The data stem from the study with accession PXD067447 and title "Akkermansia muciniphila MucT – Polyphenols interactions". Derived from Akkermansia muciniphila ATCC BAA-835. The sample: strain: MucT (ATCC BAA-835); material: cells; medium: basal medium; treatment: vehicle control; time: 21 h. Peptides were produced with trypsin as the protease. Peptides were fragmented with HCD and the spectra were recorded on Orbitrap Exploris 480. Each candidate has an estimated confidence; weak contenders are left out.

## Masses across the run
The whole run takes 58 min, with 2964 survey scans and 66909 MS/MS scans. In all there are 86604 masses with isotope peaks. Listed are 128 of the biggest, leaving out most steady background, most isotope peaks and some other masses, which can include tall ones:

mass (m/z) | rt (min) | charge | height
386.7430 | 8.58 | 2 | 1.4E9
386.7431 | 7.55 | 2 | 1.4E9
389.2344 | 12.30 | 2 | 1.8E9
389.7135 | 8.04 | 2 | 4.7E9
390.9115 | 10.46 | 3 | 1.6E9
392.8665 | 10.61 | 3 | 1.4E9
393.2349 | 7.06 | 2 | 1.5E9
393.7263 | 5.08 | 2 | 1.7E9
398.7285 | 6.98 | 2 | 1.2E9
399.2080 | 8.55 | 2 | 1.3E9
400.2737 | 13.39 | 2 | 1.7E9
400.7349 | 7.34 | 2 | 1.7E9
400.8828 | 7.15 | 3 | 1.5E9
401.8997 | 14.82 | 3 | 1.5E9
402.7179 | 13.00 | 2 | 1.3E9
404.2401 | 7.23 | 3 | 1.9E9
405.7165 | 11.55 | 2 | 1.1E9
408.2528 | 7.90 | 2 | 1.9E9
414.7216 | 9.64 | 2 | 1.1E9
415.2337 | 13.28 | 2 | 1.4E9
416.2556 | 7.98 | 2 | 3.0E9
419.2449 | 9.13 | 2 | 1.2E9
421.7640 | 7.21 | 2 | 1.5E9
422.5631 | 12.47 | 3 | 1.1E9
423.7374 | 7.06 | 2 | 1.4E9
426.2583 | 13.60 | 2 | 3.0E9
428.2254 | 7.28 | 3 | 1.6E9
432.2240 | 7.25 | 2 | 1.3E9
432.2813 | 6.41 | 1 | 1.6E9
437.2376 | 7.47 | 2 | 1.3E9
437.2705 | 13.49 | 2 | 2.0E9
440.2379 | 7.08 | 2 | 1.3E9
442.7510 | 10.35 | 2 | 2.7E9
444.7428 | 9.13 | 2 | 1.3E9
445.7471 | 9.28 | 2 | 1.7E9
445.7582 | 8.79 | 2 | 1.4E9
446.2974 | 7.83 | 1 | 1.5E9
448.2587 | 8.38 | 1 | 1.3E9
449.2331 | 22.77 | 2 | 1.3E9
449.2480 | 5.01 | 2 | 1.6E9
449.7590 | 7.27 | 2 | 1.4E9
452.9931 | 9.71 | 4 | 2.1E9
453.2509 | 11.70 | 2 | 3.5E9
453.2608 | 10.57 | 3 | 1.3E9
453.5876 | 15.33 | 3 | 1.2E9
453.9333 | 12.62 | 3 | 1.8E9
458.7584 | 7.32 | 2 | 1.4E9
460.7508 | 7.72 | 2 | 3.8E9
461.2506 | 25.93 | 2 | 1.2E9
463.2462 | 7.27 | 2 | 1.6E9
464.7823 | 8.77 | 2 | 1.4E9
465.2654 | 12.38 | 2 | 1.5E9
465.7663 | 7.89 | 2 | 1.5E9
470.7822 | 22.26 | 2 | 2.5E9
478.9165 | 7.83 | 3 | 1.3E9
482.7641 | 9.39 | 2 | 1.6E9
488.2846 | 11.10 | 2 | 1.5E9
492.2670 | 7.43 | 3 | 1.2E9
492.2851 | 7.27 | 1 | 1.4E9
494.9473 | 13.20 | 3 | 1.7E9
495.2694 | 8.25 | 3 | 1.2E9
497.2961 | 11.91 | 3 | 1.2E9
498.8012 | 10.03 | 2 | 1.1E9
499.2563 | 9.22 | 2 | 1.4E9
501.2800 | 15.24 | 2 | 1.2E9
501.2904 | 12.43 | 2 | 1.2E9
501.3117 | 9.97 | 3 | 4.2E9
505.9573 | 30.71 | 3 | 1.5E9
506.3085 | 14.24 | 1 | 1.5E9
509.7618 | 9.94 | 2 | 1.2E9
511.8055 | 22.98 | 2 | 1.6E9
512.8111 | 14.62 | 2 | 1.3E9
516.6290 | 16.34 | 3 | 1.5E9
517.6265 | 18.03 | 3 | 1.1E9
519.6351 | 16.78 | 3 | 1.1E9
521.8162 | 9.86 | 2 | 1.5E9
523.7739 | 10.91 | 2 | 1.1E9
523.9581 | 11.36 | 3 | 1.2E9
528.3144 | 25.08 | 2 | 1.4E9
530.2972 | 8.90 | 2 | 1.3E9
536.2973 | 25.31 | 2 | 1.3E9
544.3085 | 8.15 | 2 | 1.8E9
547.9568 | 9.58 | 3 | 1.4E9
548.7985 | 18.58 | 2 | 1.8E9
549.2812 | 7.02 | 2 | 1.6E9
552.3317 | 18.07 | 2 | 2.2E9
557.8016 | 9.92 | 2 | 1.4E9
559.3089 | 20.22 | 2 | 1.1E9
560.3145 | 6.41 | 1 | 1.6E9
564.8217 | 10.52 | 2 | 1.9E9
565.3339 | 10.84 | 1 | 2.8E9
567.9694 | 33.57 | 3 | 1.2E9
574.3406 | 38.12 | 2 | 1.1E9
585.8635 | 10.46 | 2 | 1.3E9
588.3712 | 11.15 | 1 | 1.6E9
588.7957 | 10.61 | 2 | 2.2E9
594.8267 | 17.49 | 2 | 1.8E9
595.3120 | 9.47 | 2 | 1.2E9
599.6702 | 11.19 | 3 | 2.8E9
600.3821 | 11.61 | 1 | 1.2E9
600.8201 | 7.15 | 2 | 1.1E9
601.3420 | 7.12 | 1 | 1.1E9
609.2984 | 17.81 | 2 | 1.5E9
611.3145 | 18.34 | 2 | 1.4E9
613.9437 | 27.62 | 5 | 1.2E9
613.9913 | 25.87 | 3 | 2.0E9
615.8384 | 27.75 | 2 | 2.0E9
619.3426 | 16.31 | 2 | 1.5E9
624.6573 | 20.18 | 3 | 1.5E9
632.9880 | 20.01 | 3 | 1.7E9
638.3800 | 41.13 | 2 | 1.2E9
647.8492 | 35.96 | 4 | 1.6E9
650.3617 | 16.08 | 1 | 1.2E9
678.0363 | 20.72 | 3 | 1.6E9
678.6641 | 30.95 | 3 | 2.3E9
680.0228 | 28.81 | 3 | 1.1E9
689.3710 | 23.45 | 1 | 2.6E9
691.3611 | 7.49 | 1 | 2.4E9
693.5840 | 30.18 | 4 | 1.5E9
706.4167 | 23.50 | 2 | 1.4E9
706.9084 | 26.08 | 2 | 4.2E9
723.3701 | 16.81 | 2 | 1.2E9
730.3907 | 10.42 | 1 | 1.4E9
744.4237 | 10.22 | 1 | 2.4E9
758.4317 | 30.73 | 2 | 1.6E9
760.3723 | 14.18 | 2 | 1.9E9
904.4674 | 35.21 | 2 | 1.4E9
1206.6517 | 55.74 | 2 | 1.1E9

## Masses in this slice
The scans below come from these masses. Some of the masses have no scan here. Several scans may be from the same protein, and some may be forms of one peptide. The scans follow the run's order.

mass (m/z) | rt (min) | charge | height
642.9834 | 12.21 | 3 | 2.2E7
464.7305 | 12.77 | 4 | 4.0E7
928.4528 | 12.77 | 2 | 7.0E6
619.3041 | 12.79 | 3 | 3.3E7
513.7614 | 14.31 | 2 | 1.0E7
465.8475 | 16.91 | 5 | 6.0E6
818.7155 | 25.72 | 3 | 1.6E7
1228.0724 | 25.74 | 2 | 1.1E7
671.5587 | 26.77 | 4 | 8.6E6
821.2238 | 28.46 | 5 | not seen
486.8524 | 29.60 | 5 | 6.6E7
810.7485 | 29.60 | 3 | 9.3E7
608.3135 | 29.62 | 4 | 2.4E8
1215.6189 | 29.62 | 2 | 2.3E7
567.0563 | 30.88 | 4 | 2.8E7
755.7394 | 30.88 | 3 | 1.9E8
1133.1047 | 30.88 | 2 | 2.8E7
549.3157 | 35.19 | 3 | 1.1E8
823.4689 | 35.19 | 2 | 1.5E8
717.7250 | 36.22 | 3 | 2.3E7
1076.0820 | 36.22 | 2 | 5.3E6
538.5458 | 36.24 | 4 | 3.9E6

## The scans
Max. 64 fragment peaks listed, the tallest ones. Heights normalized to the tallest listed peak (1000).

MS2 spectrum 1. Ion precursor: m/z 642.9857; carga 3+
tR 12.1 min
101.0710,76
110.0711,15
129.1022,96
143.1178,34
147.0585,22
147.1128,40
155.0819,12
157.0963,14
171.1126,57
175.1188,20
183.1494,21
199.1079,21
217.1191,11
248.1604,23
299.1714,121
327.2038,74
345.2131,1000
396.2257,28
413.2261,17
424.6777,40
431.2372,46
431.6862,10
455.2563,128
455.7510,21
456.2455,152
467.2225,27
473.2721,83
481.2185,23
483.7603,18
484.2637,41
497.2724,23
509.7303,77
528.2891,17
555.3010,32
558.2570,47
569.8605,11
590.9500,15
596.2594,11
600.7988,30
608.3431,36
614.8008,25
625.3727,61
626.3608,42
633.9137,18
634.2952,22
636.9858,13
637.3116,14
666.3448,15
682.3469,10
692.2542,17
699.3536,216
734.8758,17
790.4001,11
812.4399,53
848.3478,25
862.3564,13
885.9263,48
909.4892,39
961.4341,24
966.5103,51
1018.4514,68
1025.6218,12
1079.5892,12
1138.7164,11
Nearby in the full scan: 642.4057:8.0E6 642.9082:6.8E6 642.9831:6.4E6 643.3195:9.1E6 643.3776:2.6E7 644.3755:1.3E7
Identified fragments:
175.12 → y1
413.23 → y3
484.26 → y4
555.30 → y5
699.35 → y7
812.44 → y8
909.49 → y9
966.51 → y10
483.76 → y10(2+)
1079.59 → y11
666.34 → y13(2+)
734.88 → y14(2+)
885.93 → y16(2+)
590.95 → y16(3+)
157.10 → b2
596.26 → b5
848.35 → b7
424.68 → b7(2+)
961.43 → b8
481.22 → b8(2+)
1018.45 → b9
509.73 → b9(2+)
558.26 → b10(2+)
614.80 → b11(2+)
790.40 → y15-NH3(2+)
129.10 → a2
636.99 → prec-H2O(3+)
637.31 → prec-NH3(3+)
497.27 → internal PLGSAA
101.07 → imm. Q
110.07 → imm. H
Best candidate: GVC(pam)QHHDLGPLGSAAHTR [0.75]

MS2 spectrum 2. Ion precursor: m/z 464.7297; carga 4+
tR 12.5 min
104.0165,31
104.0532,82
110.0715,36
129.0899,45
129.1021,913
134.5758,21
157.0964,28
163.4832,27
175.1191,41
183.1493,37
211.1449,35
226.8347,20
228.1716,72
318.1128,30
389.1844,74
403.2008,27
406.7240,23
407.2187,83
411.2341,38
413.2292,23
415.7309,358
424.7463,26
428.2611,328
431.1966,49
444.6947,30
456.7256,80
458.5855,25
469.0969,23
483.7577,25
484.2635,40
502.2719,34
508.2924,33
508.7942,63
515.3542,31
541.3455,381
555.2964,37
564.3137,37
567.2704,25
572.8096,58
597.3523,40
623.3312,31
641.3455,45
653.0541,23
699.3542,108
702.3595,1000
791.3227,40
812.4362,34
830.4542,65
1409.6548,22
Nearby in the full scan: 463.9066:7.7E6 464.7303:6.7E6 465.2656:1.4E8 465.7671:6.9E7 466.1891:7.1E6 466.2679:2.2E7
Identified fragments:
175.12 → y1
413.23 → y3
484.26 → y4
555.30 → y5
699.35 → y7
812.44 → y8
406.72 → y8(2+)
483.76 → y10(2+)
567.27 → y16(3+)
157.10 → b2
129.10 → a2
110.07 → imm. H
Best candidate: GVCQHHDLGPLGSAAHTR [0.90]

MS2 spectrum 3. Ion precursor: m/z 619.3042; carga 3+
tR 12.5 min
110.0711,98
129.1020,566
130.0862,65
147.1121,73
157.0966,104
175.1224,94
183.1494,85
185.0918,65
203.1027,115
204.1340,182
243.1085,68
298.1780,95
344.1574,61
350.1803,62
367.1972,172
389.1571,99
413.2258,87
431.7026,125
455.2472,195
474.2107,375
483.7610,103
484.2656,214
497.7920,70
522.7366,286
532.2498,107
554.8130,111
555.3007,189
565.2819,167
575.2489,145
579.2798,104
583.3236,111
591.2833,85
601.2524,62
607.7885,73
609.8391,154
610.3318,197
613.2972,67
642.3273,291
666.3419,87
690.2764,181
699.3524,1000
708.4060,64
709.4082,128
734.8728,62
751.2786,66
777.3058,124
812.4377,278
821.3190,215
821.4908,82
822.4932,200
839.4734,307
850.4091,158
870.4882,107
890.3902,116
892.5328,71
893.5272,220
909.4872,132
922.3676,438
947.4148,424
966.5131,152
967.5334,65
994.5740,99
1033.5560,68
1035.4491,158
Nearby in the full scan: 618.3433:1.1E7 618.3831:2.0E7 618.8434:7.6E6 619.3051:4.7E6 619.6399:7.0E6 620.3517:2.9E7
The same neutral mass as scan 2, at another charge and at about the same time. The peaks in common include scan 2's b2, y1, y3, y4, y5, y7, y8 and y10(2+).
Identified fragments:
175.12 → y1
413.23 → y3
484.27 → y4
555.30 → y5
642.33 → y6
699.35 → y7
350.18 → y7(2+)
812.44 → y8
909.49 → y9
455.25 → y9(2+)
966.51 → y10
483.76 → y10(2+)
666.34 → y13(2+)
734.87 → y14(2+)
850.41 → y16(2+)
157.10 → b2
777.31 → b7
389.16 → b7(2+)
890.39 → b8
947.41 → b9
474.21 → b9(2+)
522.74 → b10(2+)
579.28 → b11(2+)
607.79 → b12(2+)
129.10 → a2
613.30 → prec-H2O(3+)
110.07 → imm. H
Best candidate: GVCQHHDLGPLGSAAHTR [0.99]
Probably mixed in: AGNTALNKVYGK/2 at m/z 618.34, with y1 147.11, y2 204.13, b3 243.11, b4 344.16, y3 367.20, y6 708.41, y7 821.49

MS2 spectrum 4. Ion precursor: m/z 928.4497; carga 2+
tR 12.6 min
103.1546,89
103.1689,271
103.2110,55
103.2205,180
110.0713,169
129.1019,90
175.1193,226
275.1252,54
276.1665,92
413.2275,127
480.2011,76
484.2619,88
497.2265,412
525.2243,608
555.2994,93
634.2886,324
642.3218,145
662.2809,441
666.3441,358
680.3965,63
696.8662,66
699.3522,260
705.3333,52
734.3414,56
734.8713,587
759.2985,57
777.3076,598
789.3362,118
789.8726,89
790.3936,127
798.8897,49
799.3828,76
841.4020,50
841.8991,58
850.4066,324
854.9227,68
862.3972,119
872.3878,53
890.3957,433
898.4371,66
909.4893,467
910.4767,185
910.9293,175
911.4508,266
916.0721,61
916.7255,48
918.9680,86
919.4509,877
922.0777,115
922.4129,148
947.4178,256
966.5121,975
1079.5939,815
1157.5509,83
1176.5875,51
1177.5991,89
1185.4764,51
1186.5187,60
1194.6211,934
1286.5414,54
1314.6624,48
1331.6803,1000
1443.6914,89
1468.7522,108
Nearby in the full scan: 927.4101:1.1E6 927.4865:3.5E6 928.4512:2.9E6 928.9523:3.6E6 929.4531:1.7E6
Same neutral mass as scan 2, in a different charge state and at about the same time. Recurring here: that scan's y1, y3, y4, y5 and y7.
Identified fragments:
175.12 → y1
276.17 → y2
413.23 → y3
484.26 → y4
555.30 → y5
699.35 → y7
909.49 → y9
966.51 → y10
1079.59 → y11
1194.62 → y12
1331.68 → y13
666.34 → y13(2+)
1468.75 → y14
734.87 → y14(2+)
850.41 → y16(2+)
525.22 → b5
662.28 → b6
777.31 → b7
890.40 → b8
947.42 → b9
1157.55 → b11
1443.69 → b15
841.40 → b17(2+)
1177.60 → y12-NH3
1314.66 → y13-NH3
790.39 → y15-NH3(2+)
841.90 → y16-NH3(2+)
759.30 → b7-H2O
872.39 → b8-H2O
129.10 → a2
497.23 → a5
634.29 → a6
862.40 → a8
919.45 → prec-H2O(2+)
275.13 → internal HH
110.07 → imm. H
Best candidate: GVCQHHDLGPLGSAAHTR [0.99]

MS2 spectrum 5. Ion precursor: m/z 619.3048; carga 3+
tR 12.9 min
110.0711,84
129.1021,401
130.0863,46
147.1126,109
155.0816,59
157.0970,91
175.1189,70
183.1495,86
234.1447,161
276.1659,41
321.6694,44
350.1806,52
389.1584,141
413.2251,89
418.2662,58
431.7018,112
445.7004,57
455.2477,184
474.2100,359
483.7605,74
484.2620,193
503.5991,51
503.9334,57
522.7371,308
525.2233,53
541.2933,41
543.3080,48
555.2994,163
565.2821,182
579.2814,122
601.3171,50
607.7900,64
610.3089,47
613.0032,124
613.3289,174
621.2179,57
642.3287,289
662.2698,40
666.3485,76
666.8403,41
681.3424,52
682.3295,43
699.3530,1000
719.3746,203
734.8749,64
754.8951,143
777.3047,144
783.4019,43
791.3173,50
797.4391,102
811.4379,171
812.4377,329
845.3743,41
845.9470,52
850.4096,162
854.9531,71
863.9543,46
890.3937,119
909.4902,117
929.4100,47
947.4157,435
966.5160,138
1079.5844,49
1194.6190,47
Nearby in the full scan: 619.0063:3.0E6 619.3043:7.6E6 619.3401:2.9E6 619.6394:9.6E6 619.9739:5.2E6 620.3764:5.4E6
The same precursor as scan 3 and at about the same time. The peaks in common include scan 3's y8, y9, y9(2+), y10, y10(2+), y13(2+), y14(2+) and y16(2+).
Identified fragments:
175.12 → y1
276.17 → y2
413.23 → y3
484.26 → y4
555.30 → y5
642.33 → y6
321.67 → y6(2+)
699.35 → y7
350.18 → y7(2+)
812.44 → y8
909.49 → y9
455.25 → y9(2+)
966.52 → y10
483.76 → y10(2+)
1194.62 → y12
666.35 → y13(2+)
734.87 → y14(2+)
850.41 → y16(2+)
157.10 → b2
525.22 → b5
777.30 → b7
389.16 → b7(2+)
890.39 → b8
445.70 → b8(2+)
947.42 → b9
474.21 → b9(2+)
522.74 → b10(2+)
579.28 → b11(2+)
607.79 → b12(2+)
681.34 → y7-H2O
682.33 → y7-NH3
929.41 → b9-H2O
129.10 → a2
155.08 → internal GP
110.07 → imm. H
Best candidate: GVCQHHDLGPLGSAAHTR [0.99]

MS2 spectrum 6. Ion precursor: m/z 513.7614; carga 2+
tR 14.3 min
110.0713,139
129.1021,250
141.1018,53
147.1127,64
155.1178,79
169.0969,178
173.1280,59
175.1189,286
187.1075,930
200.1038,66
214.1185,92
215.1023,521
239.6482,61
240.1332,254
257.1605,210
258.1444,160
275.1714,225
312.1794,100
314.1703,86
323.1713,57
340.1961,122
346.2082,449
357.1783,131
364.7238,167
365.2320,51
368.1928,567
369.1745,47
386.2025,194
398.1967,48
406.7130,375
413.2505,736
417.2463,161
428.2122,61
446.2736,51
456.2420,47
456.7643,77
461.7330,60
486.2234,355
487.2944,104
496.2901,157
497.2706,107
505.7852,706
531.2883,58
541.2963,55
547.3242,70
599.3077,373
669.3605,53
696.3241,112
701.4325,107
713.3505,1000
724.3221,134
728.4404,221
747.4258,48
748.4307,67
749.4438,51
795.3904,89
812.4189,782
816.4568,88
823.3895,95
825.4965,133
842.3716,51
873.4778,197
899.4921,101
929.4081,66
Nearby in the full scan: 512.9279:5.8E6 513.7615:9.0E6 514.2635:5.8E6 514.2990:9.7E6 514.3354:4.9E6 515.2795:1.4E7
Identified fragments:
175.12 → y1
312.18 → y2
486.22 → y3
599.31 → y4
713.35 → y5
357.18 → y5(2+)
812.42 → y6
406.71 → y6(2+)
456.24 → y7(2+)
215.10 → b2
314.17 → b3
428.21 → b4
541.30 → b5
696.32 → y5-NH3
795.39 → y6-NH3
398.20 → y6-NH3(2+)
187.11 → a2
214.12 → internal VN
110.07 → imm. H
Best candidate: DVVNLC(pam)HR [0.90]

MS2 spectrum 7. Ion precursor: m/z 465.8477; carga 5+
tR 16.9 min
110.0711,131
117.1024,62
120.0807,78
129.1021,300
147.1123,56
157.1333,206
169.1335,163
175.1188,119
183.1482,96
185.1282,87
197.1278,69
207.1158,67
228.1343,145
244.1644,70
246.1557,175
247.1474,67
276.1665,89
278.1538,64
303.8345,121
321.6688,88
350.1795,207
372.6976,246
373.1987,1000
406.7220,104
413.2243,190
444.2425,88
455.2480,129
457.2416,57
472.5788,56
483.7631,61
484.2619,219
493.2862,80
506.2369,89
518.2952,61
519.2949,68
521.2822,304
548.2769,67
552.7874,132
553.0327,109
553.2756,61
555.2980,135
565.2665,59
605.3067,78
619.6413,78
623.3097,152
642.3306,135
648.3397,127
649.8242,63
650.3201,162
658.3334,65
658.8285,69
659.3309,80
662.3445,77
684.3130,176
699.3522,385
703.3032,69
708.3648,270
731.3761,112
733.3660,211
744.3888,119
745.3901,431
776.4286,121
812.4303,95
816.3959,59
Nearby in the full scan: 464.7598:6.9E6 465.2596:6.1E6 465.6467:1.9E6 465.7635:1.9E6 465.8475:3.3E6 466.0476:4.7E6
Identified fragments:
175.12 → y1
276.17 → y2
413.22 → y3
207.12 → y3(2+)
484.26 → y4
555.30 → y5
278.15 → y5(2+)
642.33 → y6
321.67 → y6(2+)
699.35 → y7
350.18 → y7(2+)
812.43 → y8
406.72 → y8(2+)
455.25 → y9(2+)
303.83 → y9(3+)
483.76 → y10(2+)
228.13 → b2
623.31 → b11(2+)
708.36 → b13(2+)
472.58 → b13(3+)
110.07 → imm. H
Best candidate: VQLKGVCQHHDLGPLGSAAHTR at M+1 [0.99]

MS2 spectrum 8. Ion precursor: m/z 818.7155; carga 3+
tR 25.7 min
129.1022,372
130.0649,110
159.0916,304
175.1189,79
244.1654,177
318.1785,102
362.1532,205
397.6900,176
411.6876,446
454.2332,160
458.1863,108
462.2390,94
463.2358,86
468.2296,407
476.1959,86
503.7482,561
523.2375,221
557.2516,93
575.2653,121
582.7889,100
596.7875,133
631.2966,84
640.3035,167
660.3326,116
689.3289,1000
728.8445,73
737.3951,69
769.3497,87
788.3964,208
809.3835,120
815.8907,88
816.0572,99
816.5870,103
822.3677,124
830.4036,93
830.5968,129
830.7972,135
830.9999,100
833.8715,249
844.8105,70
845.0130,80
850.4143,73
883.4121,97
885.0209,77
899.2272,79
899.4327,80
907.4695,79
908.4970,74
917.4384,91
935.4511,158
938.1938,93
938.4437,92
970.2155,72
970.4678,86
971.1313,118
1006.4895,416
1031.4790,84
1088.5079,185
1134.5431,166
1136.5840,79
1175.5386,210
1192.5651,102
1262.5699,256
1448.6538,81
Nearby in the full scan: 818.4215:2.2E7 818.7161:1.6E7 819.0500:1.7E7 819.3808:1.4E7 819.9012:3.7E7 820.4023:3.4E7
Identified fragments:
463.24 → y4
689.33 → y6
788.40 → y7
917.44 → y8
1031.48 → y9
1088.51 → y10
1175.54 → y11
1262.57 → y12
1448.65 → y13
523.24 → b4
362.15 → b6(2+)
822.37 → b7
411.69 → b7(2+)
935.45 → b8
468.23 → b8(2+)
1006.49 → b9
503.75 → b9(2+)
1192.57 → b10
596.79 → b10(2+)
640.30 → b11(2+)
769.35 → b14(2+)
833.87 → b15(2+)
883.41 → b16(2+)
129.10 → y1-H2O
899.43 → y8-H2O
631.30 → b11-H2O(2+)
454.23 → internal VPEQ
159.09 → imm. W
Best candidate: DRNHPCVIAWSSGNEVPEQGMK [0.99]

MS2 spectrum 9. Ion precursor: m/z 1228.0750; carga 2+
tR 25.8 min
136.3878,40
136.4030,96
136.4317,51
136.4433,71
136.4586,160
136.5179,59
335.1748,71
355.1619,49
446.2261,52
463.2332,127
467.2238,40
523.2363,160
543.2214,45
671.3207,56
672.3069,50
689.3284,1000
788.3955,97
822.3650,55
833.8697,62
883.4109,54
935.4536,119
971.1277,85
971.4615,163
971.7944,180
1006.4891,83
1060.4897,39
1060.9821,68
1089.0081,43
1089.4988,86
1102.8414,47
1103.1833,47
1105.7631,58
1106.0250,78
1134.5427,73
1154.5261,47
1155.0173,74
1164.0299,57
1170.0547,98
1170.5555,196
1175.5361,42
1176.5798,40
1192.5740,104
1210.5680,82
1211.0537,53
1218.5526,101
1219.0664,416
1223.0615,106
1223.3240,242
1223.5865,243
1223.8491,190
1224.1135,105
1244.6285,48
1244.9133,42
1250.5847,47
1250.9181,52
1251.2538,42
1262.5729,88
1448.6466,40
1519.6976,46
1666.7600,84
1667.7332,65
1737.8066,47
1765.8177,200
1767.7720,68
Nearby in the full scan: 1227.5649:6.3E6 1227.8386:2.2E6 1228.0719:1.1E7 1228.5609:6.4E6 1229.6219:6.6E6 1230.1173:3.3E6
Identified fragments:
335.17 → y3
463.23 → y4
689.33 → y6
788.40 → y7
1175.54 → y11
1262.57 → y12
1448.65 → y13
1519.70 → y14
1170.05 → y21(2+)
523.24 → b4
822.37 → b7
935.45 → b8
1006.49 → b9
1192.57 → b10
1666.76 → b15
833.87 → b15(2+)
1765.82 → b16
883.41 → b16(2+)
1060.49 → b19(2+)
1089.01 → b20(2+)
1154.53 → b21(2+)
671.32 → y6-H2O
672.31 → y6-NH3
1737.81 → a16
1218.55 → prec-H2O(2+)
1219.07 → prec-NH3(2+)
355.16 → internal PEQ
543.22 → internal PEQGM
1060.98 → b19(2+) isotope
1170.56 → y21(2+) isotope
Best candidate: DRNHPCVIAWSSGNEVPEQGMK at M+1 [0.99]

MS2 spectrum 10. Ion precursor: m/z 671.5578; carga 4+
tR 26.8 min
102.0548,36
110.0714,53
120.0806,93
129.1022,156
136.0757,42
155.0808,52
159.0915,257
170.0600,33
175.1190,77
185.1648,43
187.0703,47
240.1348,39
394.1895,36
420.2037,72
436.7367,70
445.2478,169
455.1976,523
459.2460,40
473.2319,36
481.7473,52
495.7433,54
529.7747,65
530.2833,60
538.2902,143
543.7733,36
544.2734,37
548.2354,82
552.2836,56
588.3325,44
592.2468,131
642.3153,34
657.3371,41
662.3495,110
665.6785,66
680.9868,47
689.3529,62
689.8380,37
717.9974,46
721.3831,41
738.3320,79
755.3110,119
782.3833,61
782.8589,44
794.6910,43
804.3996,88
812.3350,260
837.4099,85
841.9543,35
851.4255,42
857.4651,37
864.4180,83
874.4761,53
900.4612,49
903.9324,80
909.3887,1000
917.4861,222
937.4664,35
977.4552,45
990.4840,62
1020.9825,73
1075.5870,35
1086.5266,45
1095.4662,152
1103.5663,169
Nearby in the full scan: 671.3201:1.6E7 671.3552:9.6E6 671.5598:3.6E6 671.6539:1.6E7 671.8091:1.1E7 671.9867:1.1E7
Identified fragments:
175.12 → y1
642.32 → y5
689.35 → y11(2+)
782.38 → y12(2+)
903.93 → y14(2+)
977.46 → y15(2+)
1020.98 → y16(2+)
680.99 → y16(3+)
187.07 → b2
937.47 → y8-H2O
102.05 → a1
110.07 → imm. H
120.08 → imm. F
159.09 → imm. W
Best candidate: EGVNNESFNEWHERDVVNLCHR [0.90]
Probably mixed in: KDKNGNFIWPGYGDNMR/3 at m/z 671.32, with y3 420.20, y5 592.25, y6 755.31, b7 804.40, y7 812.34, y8 909.39, b8 917.49, y9 1095.47, b9 1103.57

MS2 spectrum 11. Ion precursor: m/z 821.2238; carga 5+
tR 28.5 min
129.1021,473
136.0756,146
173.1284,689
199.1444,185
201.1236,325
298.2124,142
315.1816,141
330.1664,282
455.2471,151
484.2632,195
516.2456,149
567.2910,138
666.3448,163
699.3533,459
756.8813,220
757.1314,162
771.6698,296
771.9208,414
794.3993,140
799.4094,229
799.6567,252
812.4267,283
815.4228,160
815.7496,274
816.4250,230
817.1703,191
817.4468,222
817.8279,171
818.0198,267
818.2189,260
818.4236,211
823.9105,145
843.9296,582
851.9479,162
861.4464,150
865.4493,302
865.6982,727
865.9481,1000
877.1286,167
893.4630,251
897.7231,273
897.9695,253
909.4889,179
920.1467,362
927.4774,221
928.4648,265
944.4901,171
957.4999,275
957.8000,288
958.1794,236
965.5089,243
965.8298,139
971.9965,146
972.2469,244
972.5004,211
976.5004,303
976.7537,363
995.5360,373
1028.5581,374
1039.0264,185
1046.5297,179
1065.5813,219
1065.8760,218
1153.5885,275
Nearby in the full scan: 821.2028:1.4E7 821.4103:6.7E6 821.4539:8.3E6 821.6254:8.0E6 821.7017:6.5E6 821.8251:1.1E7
Against scan 5, the neutral mass is about 2246.19 Da heavier. Shared peaks include scan 5's y4, y7, y9, y9(2+) and y13(2+).
Identified fragments:
484.26 → y4
699.35 → y7
909.49 → y9
455.25 → y9(2+)
666.34 → y13(2+)
927.48 → y26(3+)
1153.59 → y32(3+)
201.12 → b2
330.17 → b3
516.25 → b4
1046.53 → b9
173.13 → a2
136.08 → imm. Y
Best candidate: TVEWKPTGFYLNGERVQLKGVCQHHDLGPLGSAAHTR [0.90]

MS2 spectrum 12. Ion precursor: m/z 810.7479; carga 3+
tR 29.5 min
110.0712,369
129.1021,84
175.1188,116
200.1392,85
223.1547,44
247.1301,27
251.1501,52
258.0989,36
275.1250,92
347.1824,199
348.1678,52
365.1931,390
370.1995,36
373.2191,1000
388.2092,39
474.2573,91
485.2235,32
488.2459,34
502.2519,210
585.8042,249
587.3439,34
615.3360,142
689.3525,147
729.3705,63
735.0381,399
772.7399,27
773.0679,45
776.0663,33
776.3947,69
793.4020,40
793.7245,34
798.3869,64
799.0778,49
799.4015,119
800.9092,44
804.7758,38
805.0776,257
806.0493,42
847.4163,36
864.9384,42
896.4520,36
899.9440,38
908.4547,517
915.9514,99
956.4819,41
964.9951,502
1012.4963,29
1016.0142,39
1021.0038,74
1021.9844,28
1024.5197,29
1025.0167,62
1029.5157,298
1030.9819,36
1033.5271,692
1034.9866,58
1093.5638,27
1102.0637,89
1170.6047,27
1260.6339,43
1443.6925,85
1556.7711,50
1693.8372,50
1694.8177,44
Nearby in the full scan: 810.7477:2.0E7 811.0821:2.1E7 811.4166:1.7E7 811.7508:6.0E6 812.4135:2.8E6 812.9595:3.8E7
Identified fragments:
175.12 → y1
373.22 → y3
488.25 → y4
1170.60 → y9
585.80 → y9(2+)
800.91 → y13(2+)
864.94 → y14(2+)
908.45 → y15(2+)
965.00 → y16(2+)
1033.53 → y17(2+)
689.35 → y17(3+)
1102.06 → y18(2+)
735.04 → y18(3+)
365.19 → b3
502.25 → b4
615.34 → b5
1260.63 → b11
1029.52 → b17(2+)
899.94 → y15-NH3(2+)
956.48 → y16-NH3(2+)
1024.52 → y17-H2O(2+)
1025.02 → y17-NH3(2+)
347.18 → b3-H2O
348.17 → b3-NH3
485.22 → b4-NH3
1021.00 → b17-NH3(2+)
200.14 → a2
474.26 → a4
587.34 → a5
805.08 → prec-NH3(3+)
223.15 → internal LH-CO
247.13 → internal HH-CO
251.15 → internal LH
275.13 → internal HH
388.21 → internal LHH
110.07 → imm. H
Best candidate: NLHHISQTLTDLFHREDPTR [0.99]

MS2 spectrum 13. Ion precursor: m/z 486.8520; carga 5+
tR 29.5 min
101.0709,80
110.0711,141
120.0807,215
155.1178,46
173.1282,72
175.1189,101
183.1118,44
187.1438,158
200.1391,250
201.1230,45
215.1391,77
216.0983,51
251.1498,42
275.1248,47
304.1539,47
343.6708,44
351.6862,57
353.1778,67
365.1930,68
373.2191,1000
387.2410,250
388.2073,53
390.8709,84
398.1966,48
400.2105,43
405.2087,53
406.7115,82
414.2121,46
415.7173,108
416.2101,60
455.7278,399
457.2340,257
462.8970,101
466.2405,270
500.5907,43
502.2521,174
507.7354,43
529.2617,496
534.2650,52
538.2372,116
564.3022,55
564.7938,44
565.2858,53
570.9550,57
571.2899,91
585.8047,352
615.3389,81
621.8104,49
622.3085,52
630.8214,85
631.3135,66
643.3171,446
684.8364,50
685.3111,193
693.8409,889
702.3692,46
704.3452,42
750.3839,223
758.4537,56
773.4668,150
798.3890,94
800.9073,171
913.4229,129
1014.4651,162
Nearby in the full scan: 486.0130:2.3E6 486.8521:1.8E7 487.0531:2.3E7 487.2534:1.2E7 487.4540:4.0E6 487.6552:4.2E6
The same neutral mass as scan 12, at another charge and at about the same time. Shared peaks include scan 12's b3, b4, b5, y1, y3, y9(2+) and y13(2+).
Identified fragments:
175.12 → y1
373.22 → y3
455.73 → y7(2+)
304.15 → y7(3+)
529.26 → y8(2+)
353.18 → y8(3+)
585.80 → y9(2+)
390.87 → y9(3+)
643.32 → y10(2+)
693.84 → y11(2+)
462.90 → y11(3+)
750.38 → y12(2+)
500.59 → y12(3+)
800.91 → y13(2+)
365.19 → b3
502.25 → b4
615.34 → b5
702.37 → b6
351.69 → b6(2+)
415.72 → b7(2+)
466.24 → b8(2+)
630.82 → b11(2+)
684.84 → y11-H2O(2+)
406.71 → b7-H2O(2+)
457.23 → b8-H2O(2+)
564.30 → b10-H2O(2+)
564.79 → b10-NH3(2+)
621.81 → b11-H2O(2+)
622.31 → b11-NH3(2+)
200.14 → a2
173.13 → internal IS-CO
183.11 → internal IS-H2O
187.14 → internal TL-CO
201.12 → internal IS
215.14 → internal TL
216.10 → internal SQ
251.15 → internal LH
275.12 → internal HH
388.21 → internal LHH
538.24 → internal HRED
101.07 → imm. Q
110.07 → imm. H
120.08 → imm. F
Best candidate: NLHHISQTLTDLFHREDPTR [0.99]

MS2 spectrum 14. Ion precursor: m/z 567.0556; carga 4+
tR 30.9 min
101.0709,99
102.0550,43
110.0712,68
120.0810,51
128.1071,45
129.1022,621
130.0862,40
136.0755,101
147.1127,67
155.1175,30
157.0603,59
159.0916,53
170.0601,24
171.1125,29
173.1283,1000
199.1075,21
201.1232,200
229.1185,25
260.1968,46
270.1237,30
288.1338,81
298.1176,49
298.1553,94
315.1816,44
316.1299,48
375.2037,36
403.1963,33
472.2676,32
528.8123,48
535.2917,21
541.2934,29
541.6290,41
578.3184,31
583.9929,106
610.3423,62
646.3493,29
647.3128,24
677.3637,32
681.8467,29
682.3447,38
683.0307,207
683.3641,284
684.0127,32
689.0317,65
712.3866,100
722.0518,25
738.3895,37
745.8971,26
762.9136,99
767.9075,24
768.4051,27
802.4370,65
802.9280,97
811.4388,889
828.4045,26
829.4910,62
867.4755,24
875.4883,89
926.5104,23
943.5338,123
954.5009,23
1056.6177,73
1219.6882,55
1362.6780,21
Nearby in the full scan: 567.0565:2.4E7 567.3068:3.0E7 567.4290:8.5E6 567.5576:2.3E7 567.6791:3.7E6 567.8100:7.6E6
Compared with scan 11, this peptide measures about 1836.89 Da lighter. Recurring here: scan 11's b2. Shifted by that mass, divided by the ion's charge: scan 11's y26(3+) to 315.18 (y8(3+) here), y32(3+) to 541.29 (y14(3+) here).
Identified fragments:
147.11 → y1
260.20 → y2
829.49 → y7
943.53 → y8
472.27 → y8(2+)
315.18 → y8(3+)
1056.62 → y9
528.81 → y9(2+)
1219.69 → y10
610.34 → y10(2+)
712.39 → y12(2+)
762.91 → y13(2+)
811.44 → y14(2+)
541.29 → y14(3+)
875.49 → y15(2+)
583.99 → y15(3+)
689.03 → y17(3+)
722.05 → y18(3+)
201.12 → b2
129.10 → y1-H2O
130.09 → y1-NH3
926.51 → y8-NH3
802.44 → y14-H2O(2+)
802.93 → y14-NH3(2+)
173.13 → a2
171.11 → internal PT-CO
199.11 → internal PT
229.12 → internal VE
288.13 → internal EW-CO
298.12 → internal EW-H2O
316.13 → internal EW
403.20 → internal PTGF
101.07 → imm. Q
102.06 → imm. E
120.08 → imm. F
136.08 → imm. Y
159.09 → imm. W
541.63 → y14(3+) isotope
Best candidate: TVEWKPTGFYLNGERVQLK [0.99]

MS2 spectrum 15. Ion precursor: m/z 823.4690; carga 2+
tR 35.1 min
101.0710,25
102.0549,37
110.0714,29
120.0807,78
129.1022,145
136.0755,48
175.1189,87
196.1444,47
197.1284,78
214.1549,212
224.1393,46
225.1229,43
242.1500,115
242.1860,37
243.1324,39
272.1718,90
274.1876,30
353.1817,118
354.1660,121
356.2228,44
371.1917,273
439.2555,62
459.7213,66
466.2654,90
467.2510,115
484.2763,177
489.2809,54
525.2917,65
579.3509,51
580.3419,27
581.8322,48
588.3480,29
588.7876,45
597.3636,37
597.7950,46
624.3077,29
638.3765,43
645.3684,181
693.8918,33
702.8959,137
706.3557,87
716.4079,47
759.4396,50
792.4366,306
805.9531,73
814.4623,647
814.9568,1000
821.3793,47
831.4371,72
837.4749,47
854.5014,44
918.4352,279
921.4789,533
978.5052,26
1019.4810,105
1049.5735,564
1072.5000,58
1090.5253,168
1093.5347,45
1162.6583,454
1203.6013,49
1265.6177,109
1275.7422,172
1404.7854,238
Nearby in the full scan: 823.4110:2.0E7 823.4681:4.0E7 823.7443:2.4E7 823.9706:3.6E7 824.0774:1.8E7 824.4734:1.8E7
Identified fragments:
175.12 → y1
489.28 → y4
588.35 → y5
645.37 → y6
792.44 → y7
921.48 → y8
1049.57 → y9
525.29 → y9(2+)
1162.66 → y10
581.83 → y10(2+)
1275.74 → y11
638.38 → y11(2+)
1404.79 → y12
702.90 → y12(2+)
759.44 → y13(2+)
242.15 → b2
371.19 → b3
484.28 → b4
597.36 → b5
854.50 → b7
693.89 → y12-H2O(2+)
224.14 → b2-H2O
225.12 → b2-NH3
353.18 → b3-H2O
354.17 → b3-NH3
466.27 → b4-H2O
467.25 → b4-NH3
579.35 → b5-H2O
837.47 → b7-NH3
101.07 → a1
214.15 → a2
814.46 → prec-H2O(2+)
814.96 → prec-NH3(2+)
242.19 → internal LK
243.13 → internal IE
102.05 → imm. E
120.08 → imm. F
Best candidate: QIEILKEFGVNSIR [0.99]
Probably mixed in: KVQGGFVDFDTAIATPDAMTEVR/3 at m/z 823.41, with y2 274.19, y6 706.36, b7 716.41, y7 821.38, b8 831.44, y8 918.44, b9 978.51, y9 1019.48, y10 1090.53, b10 1093.53, y11 1203.60, b12 1265.62

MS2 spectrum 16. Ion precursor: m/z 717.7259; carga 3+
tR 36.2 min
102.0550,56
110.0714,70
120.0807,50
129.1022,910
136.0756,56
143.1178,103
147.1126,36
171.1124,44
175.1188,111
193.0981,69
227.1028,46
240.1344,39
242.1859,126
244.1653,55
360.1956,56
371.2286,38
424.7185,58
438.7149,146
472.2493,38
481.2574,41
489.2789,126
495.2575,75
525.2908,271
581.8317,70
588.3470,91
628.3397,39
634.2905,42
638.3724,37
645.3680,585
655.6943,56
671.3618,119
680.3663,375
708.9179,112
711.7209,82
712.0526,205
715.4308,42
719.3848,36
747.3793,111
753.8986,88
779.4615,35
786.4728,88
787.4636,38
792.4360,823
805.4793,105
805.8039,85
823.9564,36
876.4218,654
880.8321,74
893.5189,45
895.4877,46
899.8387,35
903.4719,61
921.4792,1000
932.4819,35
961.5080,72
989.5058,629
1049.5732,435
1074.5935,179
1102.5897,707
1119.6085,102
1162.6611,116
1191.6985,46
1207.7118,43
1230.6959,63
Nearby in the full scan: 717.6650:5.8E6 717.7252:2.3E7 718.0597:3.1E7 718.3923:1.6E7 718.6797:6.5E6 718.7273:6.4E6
Relative to scan 15, this peptide measures about 505.23 Da heavier. Recurring here: scan 15's y6, y7, y8, y9, y9(2+), y10, y10(2+) and y11(2+). Moved by the same mass: that scan's b2 to 747.38 (b6 here), b3 to 876.42 (b7 here), b4 to 989.51 (b8 here), b5 to 1102.59 (b9 here).
Identified fragments:
175.12 → y1
489.28 → y4
588.35 → y5
645.37 → y6
792.44 → y7
921.48 → y8
1049.57 → y9
525.29 → y9(2+)
1162.66 → y10
581.83 → y10(2+)
638.37 → y11(2+)
634.29 → b5
747.38 → b6
876.42 → b7
438.71 → b7(2+)
989.51 → b8
495.26 → b8(2+)
1102.59 → b9
1230.70 → b10
680.37 → b11(2+)
753.90 → b12(2+)
932.48 → b16(2+)
472.25 → y4-NH3
628.34 → y6-NH3
903.47 → y8-H2O
671.36 → b11-H2O(2+)
193.10 → a2
719.38 → a6
961.51 → a8
1074.59 → a9
711.72 → prec-H2O(3+)
712.05 → prec-NH3(3+)
242.19 → internal LK
371.23 → internal LKE
102.06 → imm. E
120.08 → imm. F
136.08 → imm. Y
Best candidate: GYERQIEILKEFGVNSIR [0.99]

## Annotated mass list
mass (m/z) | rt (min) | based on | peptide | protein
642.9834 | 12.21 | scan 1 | GVC(pam)QHHDLGPLGSAAHTR (uncertain) | Glycoside hydrolase family 2 sugar binding (B2UMS6), if the peptide is right
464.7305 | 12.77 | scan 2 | GVCQHHDLGPLGSAAHTR | Glycoside hydrolase family 2 sugar binding (B2UMS6)
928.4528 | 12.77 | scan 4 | GVCQHHDLGPLGSAAHTR | Glycoside hydrolase family 2 sugar binding (B2UMS6)
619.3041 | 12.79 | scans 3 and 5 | GVCQHHDLGPLGSAAHTR | Glycoside hydrolase family 2 sugar binding (B2UMS6)
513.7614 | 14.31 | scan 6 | DVVNLC(pam)HR | Glycoside hydrolase family 2 sugar binding (B2UMS6)
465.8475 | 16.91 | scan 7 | VQLKGVCQHHDLGPLGSAAHTR at M+1 | Glycoside hydrolase family 2 sugar binding (B2UMS6)
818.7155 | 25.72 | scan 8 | DRNHPCVIAWSSGNEVPEQGMK | Glycoside hydrolase family 2 sugar binding (B2UMS6)
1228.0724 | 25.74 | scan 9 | DRNHPCVIAWSSGNEVPEQGMK at M+1 | Glycoside hydrolase family 2 sugar binding (B2UMS6)
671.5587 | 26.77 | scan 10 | EGVNNESFNEWHERDVVNLCHR | Glycoside hydrolase family 2 sugar binding (B2UMS6)
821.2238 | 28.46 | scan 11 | TVEWKPTGFYLNGERVQLKGVCQHHDLGPLGSAAHTR | Glycoside hydrolase family 2 sugar binding (B2UMS6)
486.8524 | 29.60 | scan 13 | NLHHISQTLTDLFHREDPTR | Glycoside hydrolase family 2 sugar binding (B2UMS6)
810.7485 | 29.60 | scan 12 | NLHHISQTLTDLFHREDPTR | Glycoside hydrolase family 2 sugar binding (B2UMS6)
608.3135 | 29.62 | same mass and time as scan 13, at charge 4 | NLHHISQTLTDLFHREDPTR | Glycoside hydrolase family 2 sugar binding (B2UMS6)
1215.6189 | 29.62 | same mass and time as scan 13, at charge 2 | NLHHISQTLTDLFHREDPTR | Glycoside hydrolase family 2 sugar binding (B2UMS6)
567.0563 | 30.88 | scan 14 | TVEWKPTGFYLNGERVQLK | Glycoside hydrolase family 2 sugar binding (B2UMS6)
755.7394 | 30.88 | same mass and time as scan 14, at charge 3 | TVEWKPTGFYLNGERVQLK | Glycoside hydrolase family 2 sugar binding (B2UMS6)
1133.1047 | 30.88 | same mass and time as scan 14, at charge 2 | TVEWKPTGFYLNGERVQLK | Glycoside hydrolase family 2 sugar binding (B2UMS6)
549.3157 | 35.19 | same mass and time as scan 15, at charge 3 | QIEILKEFGVNSIR | Glycoside hydrolase family 2 sugar binding (B2UMS6)
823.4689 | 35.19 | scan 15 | QIEILKEFGVNSIR | Glycoside hydrolase family 2 sugar binding (B2UMS6)
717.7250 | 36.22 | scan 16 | GYERQIEILKEFGVNSIR | Glycoside hydrolase family 2 sugar binding (B2UMS6)
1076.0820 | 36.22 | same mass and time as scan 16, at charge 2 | GYERQIEILKEFGVNSIR | Glycoside hydrolase family 2 sugar binding (B2UMS6)
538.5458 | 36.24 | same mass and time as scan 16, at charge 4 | GYERQIEILKEFGVNSIR | Glycoside hydrolase family 2 sugar binding (B2UMS6)

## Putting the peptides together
- Scans 2, 3, 4, 5, 6, 7, 8, 9, 10, 11, 12, 13, 14, 15 and 16: 10 peptides of Glycoside hydrolase family 2 sugar binding (Amuc_0290, B2UMS6). These scans cover residues 449-503 and 537-600 of its 986 residues. Scan 1 may belong here too.